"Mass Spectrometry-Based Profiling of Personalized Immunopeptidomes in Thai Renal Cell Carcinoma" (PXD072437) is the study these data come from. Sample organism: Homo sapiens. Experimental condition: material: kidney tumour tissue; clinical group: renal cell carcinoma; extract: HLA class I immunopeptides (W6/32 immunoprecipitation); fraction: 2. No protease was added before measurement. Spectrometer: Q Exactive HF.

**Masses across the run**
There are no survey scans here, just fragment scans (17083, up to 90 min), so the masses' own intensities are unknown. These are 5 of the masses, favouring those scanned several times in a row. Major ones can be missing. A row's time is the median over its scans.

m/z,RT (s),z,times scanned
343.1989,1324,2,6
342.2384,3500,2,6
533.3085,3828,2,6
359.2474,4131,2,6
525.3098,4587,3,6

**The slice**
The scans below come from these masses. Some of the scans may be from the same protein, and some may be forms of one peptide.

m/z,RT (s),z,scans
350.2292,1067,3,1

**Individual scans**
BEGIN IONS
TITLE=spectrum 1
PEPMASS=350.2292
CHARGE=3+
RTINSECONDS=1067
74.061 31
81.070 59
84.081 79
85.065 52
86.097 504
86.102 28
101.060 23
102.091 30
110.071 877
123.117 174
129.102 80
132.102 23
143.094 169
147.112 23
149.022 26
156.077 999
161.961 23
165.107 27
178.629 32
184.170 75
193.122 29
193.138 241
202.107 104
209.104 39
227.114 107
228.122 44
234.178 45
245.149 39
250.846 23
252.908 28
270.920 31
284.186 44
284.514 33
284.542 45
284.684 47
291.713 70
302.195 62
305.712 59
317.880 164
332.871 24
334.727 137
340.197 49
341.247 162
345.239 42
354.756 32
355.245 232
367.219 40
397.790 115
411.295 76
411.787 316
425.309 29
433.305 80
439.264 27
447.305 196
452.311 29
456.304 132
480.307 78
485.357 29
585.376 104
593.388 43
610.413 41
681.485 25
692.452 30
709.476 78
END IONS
Assignment: RRALIVLAH
Chance of being right: 0.95
Source protein: NAD(P)H dehydrogenase [quinone] 1 (NQO1, P15559)
Marked peaks: Imm-L/I (86.097) | Imm-H (110.071) | y1 (156.077) | y2-H2O (209.104) | y2 (227.114) | b5^2+ (305.712) | y3 (340.197) | b6^2+ (355.245) | b3-NH3 (367.219) | b7^2+ (411.787) | y4 (439.264) | b8^2+ (447.305) | b4-NH3 (480.307) | b5-NH3 (593.388) | b5 (610.413) | a6 (681.485) | b6-NH3 (692.452) | b6 (709.476)

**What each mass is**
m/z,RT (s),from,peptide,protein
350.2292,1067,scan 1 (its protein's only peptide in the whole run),RRALIVLAH,NQO1 (rests on one peptide)